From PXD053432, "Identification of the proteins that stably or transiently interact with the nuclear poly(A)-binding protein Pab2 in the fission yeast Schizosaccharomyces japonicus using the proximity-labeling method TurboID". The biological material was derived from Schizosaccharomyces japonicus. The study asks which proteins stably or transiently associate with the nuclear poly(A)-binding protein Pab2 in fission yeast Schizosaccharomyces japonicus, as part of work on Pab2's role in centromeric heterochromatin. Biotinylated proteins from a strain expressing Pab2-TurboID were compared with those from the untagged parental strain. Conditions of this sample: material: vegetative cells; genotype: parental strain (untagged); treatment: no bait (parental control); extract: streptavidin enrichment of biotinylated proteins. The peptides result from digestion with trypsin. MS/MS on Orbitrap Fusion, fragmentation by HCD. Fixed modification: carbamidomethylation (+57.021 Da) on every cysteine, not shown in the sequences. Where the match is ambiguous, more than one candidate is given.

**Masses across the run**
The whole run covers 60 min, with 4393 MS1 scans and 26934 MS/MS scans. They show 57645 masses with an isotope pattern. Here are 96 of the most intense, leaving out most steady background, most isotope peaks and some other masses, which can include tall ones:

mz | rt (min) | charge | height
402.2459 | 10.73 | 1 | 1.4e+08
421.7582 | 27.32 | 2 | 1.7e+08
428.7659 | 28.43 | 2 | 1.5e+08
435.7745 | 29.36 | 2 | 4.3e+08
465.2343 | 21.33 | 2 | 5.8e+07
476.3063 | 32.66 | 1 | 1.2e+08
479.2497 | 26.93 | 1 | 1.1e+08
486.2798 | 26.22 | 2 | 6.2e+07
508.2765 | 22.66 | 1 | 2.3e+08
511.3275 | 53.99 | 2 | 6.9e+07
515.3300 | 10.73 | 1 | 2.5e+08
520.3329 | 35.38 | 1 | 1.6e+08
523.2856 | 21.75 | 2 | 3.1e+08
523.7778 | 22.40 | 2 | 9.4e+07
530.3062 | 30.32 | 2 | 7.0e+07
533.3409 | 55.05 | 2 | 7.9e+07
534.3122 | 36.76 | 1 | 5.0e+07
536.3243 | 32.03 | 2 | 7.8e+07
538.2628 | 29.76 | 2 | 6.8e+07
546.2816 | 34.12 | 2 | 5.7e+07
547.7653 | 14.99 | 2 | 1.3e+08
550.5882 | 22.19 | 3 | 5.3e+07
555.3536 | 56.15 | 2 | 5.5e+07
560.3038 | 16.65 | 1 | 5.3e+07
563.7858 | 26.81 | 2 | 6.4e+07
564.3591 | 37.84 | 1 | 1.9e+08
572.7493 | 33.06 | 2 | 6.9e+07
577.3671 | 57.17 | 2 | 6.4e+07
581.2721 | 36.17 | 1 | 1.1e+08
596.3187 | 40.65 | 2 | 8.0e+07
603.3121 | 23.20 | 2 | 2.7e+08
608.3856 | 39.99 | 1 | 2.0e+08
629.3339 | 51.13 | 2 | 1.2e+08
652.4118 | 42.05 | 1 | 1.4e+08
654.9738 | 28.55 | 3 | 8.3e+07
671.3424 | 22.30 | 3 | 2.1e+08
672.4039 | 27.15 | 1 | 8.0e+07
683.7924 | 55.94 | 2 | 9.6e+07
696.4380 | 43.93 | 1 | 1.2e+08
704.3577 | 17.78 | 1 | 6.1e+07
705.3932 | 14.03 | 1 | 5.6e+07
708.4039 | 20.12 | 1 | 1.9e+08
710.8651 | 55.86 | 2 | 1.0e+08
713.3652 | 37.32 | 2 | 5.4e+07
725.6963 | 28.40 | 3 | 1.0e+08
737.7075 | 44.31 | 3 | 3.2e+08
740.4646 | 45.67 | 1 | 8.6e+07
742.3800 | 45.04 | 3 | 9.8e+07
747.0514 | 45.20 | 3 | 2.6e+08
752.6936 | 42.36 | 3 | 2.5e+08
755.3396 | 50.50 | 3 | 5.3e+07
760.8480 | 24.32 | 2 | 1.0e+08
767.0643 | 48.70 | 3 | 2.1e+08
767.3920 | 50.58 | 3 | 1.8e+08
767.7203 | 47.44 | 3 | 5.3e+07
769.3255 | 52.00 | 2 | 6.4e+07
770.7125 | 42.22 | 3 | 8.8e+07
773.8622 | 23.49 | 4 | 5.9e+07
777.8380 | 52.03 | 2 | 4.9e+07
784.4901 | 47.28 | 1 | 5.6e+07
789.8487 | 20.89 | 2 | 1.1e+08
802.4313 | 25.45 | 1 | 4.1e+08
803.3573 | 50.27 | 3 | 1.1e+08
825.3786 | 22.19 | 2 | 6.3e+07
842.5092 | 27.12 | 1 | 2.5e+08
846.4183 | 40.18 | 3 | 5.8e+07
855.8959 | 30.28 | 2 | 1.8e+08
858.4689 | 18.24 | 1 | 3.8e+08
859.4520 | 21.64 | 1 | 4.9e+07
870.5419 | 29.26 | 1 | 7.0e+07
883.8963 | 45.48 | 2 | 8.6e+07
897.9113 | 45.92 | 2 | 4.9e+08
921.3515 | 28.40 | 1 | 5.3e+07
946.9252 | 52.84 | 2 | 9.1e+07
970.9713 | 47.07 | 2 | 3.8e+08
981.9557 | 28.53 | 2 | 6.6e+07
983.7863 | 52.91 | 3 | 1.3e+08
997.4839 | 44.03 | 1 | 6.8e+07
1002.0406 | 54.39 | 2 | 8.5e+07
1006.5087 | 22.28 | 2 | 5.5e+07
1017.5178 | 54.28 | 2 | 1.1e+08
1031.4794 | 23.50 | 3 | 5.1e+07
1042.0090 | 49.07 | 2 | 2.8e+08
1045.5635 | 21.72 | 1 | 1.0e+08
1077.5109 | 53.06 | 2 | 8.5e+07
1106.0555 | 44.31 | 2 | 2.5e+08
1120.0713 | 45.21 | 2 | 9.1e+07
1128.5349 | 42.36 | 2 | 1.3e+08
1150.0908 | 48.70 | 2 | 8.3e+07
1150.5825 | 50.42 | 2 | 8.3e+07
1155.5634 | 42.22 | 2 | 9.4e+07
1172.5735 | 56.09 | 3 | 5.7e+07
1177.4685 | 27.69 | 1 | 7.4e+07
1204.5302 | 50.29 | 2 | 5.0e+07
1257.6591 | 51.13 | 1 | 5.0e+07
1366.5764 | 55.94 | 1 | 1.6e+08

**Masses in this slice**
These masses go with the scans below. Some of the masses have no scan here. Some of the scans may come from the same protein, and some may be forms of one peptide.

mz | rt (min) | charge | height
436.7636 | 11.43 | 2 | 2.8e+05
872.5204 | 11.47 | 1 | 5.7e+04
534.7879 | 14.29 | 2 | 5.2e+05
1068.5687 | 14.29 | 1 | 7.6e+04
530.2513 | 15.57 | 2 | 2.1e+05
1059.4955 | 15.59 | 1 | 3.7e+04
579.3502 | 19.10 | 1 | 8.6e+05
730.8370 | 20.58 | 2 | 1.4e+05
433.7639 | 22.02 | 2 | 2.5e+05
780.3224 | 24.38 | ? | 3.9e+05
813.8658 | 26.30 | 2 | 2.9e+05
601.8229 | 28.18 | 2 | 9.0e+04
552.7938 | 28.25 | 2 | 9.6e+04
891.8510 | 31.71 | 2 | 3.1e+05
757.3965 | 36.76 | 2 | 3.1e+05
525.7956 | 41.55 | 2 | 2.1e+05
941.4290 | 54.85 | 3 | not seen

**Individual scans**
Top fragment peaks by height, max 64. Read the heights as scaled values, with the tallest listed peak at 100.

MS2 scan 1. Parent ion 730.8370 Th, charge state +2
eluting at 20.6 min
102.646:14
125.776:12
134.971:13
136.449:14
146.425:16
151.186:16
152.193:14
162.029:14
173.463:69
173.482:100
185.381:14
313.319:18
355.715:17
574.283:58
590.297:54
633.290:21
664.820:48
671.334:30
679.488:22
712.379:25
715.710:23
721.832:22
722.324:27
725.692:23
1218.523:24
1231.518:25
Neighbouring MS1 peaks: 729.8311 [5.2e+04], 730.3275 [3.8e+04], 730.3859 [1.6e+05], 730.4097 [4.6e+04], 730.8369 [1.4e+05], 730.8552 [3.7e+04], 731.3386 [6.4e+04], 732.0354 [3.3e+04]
Peptide: none found

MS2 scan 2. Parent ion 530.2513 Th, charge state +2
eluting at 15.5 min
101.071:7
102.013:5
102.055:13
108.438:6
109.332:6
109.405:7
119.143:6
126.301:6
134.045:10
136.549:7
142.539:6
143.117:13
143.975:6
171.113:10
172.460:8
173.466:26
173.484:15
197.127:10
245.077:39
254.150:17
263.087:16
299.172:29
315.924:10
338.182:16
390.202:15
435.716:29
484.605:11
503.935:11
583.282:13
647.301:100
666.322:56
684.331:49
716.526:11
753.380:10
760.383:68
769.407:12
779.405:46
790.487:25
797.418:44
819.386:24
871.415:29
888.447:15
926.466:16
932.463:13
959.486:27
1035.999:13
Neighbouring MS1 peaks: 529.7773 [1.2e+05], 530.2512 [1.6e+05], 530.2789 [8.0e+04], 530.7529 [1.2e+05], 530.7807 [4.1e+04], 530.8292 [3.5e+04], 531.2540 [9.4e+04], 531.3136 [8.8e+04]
Peptide: TVHSGTTLED
Probability correct: 99%
Source protein: Copper chaperone Atx1 (atx1, B6K3P1)
Marked peaks:
  102.055 imm(E)
  134.045 y1
  245.077 y2-H2O
  263.087 y2
  338.182 b3
  390.202 b8-H2O++
  583.282 b6
  666.322 b7-H2O
  684.331 b7
  779.405 b8-H2O
  797.418 b8
  926.466 b9
Further peaks fit a co-eluting peptide: VAQLGEANEK, charge 2, m/z 529.78; its peaks: b2 171.113, b3 299.172, y6 647.301, y7 760.383, y8 888.447

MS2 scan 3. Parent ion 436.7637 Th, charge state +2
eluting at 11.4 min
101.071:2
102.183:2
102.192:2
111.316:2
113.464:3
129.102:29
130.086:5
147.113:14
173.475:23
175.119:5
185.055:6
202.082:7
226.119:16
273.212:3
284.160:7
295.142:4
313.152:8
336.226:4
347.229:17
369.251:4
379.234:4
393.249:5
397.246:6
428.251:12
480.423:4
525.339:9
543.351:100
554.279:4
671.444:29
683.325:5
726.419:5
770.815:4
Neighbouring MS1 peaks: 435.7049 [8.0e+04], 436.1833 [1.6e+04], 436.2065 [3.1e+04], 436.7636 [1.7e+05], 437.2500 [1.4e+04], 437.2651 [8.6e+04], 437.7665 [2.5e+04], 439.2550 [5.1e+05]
Peptide: SNKPVSLK
Probability correct: 90%
Source protein: FK506-binding protein (ani1, B6K5D3)
Marked peaks:
  129.102 y1-H2O
  130.086 y1-NH3
  147.113 y1
  185.055 b2-NH3
  202.082 b2
  284.160 int. PVS
  313.152 b3-NH3
  336.226 y6++
  347.229 y3
  393.249 y7++
  397.246 int. PVSL
  428.251 precursor-NH3++
  525.339 y5-H2O
  543.351 y5
  671.444 y6
  726.419 b7

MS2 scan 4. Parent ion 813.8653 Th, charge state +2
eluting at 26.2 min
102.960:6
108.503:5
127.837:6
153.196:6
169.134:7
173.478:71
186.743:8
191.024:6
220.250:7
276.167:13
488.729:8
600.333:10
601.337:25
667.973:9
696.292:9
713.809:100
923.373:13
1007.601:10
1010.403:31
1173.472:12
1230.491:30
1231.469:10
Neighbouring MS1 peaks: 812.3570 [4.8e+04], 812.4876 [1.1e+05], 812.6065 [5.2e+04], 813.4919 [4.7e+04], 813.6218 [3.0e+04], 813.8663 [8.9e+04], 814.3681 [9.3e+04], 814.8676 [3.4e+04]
Peptide: SIPVGYSTNDDSDTR
Probability correct: 90%
Source protein: 1,3-beta-glucanosyltransferase (gas1, B6K097)
Marked peaks:
  276.167 y2
  713.809 y13++
  923.373 y8
  1010.403 y9
  1173.472 y10
  1230.491 y11

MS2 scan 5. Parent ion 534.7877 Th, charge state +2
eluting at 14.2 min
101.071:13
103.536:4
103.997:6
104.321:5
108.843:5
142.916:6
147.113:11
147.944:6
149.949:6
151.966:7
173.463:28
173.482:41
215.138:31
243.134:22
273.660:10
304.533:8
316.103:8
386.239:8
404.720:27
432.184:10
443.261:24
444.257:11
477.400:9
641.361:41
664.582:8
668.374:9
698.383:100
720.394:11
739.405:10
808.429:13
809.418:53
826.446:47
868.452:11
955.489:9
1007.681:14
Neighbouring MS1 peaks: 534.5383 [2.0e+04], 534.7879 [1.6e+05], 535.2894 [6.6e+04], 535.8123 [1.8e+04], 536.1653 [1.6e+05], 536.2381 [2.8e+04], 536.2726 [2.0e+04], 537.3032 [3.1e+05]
Peptide: LEQGPTGPAAK
Probability correct: 99%
Source protein: FK506-binding protein (ani1, B6K5D3)
Marked peaks:
  101.071 imm(Q)
  147.113 y1
  215.138 a2
  243.134 b2
  386.239 y4
  404.720 y9-H2O++
  443.261 y5
  641.361 y7
  698.383 y8
  808.429 y9-H2O
  809.418 y9-NH3
  826.446 y9
  955.489 y10

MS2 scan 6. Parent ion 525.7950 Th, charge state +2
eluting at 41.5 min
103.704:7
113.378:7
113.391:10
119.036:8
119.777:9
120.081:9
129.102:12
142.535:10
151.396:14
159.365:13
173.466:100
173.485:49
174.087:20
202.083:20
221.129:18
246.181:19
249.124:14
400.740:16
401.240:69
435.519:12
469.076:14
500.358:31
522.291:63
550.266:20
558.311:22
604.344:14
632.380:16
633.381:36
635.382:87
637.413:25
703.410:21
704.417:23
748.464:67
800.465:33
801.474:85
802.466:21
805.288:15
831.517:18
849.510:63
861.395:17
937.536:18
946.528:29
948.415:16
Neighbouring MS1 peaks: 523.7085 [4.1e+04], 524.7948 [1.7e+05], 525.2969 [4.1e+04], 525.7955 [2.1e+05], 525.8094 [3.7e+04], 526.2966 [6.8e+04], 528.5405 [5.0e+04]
Peptide: NSTLIFEVK
Probability correct: 99%
Source protein: FK506-binding protein (ani1, B6K5D3)
Marked peaks:
  120.081 imm(F)
  129.102 y1-H2O
  174.087 a2
  202.083 b2
  246.181 y2
  522.291 y4
  635.382 y5
  748.464 y6
  849.510 y7

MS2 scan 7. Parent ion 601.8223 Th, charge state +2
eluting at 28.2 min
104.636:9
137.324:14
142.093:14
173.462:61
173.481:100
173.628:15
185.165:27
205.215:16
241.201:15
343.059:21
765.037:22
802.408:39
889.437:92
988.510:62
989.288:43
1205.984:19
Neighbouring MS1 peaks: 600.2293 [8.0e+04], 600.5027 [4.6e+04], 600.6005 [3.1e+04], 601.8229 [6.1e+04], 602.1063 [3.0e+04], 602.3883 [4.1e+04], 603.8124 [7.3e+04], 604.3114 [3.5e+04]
Peptide: LTVSGEVVNER
Probability correct: 90%
Source protein: Hsp16-like protein (SJAG_03815, B6K549)
Marked peaks:
  802.408 y7
  889.437 y8
  988.510 y9

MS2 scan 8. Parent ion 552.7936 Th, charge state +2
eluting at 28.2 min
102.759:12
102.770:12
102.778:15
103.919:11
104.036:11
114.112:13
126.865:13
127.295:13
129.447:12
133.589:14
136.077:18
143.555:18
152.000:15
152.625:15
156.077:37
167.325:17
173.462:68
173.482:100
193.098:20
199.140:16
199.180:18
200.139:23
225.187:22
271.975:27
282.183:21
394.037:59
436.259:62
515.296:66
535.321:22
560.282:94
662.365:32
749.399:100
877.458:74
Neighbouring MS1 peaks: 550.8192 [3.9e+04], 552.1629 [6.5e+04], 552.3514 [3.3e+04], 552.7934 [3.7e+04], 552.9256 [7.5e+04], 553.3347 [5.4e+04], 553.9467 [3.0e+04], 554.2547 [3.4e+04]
Peptide: NLQSFPAATR
Probability correct: 90%
Source protein: Proteasome subunit alpha type (pre5, B6K6M1)
Marked peaks:
  200.139 a2
  515.296 y5
  662.365 y6
  749.399 y7
  877.458 y8

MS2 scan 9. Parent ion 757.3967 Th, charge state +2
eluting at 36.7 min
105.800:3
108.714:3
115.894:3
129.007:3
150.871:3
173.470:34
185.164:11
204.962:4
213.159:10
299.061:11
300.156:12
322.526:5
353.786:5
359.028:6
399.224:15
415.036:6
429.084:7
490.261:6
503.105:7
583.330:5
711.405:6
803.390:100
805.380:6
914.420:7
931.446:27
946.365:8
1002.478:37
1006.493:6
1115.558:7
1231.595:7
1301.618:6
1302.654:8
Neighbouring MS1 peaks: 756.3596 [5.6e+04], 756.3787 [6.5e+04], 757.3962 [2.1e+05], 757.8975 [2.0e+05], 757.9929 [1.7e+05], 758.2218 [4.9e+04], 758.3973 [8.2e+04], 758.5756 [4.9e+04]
Peptide: VLADLAQPSESIDR
Probability correct: 90%
Source protein: 1,3-beta-glucanosyltransferase (gas1, B6K097)
Marked peaks:
  185.164 a2
  213.159 b2
  300.156 int. LAD
  399.224 b4
  490.261 y4
  711.405 b7
  803.390 y7
  914.420 y8-NH3
  931.446 y8
  1002.478 y9
  1115.558 y10
  1301.618 y12

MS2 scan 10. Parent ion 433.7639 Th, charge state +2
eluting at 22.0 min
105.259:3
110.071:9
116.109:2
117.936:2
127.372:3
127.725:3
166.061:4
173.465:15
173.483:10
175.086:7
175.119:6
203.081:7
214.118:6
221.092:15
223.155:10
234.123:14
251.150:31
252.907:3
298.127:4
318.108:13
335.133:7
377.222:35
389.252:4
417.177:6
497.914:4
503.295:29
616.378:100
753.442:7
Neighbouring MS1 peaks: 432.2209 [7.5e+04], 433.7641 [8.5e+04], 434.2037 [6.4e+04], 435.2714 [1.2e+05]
Peptide: LHINTIR
Probability correct: 99%
Source protein: 1,3-beta-glucanosyltransferase (gas1, B6K097)
Marked peaks:
  110.071 imm(H)
  175.119 y1
  223.155 a2
  251.150 b2
  377.222 y6++
  389.252 y3
  503.295 y4
  616.378 y5
  753.442 y6

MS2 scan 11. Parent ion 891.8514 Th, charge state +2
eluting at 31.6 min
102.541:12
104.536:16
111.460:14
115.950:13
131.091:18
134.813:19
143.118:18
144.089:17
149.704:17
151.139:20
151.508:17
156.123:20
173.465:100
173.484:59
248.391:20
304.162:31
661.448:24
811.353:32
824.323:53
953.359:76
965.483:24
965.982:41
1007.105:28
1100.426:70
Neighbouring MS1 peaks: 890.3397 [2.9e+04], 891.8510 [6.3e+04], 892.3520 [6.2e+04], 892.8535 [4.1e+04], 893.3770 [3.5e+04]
Peptide: VSM[+15.9949]ADYFECGSTDER
Probability correct: 90%
Source protein: 1,3-beta-glucanosyltransferase (gas1, B6K097)
Marked peaks:
  304.162 y2
  824.323 y7
  953.359 y8
  1100.426 y9

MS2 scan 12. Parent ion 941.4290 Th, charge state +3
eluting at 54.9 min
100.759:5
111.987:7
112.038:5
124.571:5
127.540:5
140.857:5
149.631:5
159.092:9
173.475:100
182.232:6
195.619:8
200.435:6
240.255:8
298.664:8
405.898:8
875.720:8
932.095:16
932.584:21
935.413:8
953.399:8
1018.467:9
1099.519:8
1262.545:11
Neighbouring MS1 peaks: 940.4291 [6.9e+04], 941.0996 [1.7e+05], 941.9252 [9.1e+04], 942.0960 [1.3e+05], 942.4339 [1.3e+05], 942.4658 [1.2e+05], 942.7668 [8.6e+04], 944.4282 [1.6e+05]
Peptide: unknown

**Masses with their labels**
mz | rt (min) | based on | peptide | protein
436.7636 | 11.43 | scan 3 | SNKPVSLK | ani1
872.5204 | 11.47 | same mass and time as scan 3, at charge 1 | SNKPVSLK | ani1
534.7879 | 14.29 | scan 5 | LEQGPTGPAAK | ani1
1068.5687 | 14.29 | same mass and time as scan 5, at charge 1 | LEQGPTGPAAK | ani1
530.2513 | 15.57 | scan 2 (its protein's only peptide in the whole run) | TVHSGTTLED | atx1 (rests on one peptide)
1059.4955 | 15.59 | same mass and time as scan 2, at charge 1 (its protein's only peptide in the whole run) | TVHSGTTLED | atx1 (rests on one peptide)
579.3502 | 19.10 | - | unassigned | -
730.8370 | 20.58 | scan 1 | unassigned | -
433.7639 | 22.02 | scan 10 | LHINTIR | gas1
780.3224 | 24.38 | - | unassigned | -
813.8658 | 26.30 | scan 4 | SIPVGYSTNDDSDTR | gas1
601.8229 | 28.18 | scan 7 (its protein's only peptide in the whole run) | LTVSGEVVNER | Hsp16-like protein (B6K549) (rests on one peptide)
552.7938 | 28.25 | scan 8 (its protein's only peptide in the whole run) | NLQSFPAATR | pre5 (rests on one peptide)
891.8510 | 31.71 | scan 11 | VSM[+15.9949]ADYFECGSTDER | gas1
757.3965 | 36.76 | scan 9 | VLADLAQPSESIDR | gas1
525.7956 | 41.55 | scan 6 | NSTLIFEVK | ani1
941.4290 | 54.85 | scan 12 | unassigned | -

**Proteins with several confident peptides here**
- Scans 3, 5 and 6: 3 peptides of FK506-binding protein (ani1, B6K5D3). These scans cover residues 41-48, 235-245 and 354-362 of its 368 residues.
- Scans 4, 9, 10 and 11: 4 peptides of 1,3-beta-glucanosyltransferase (gas1, B6K097). These scans cover residues 83-89, 113-126 and 192-221 of its 545 residues.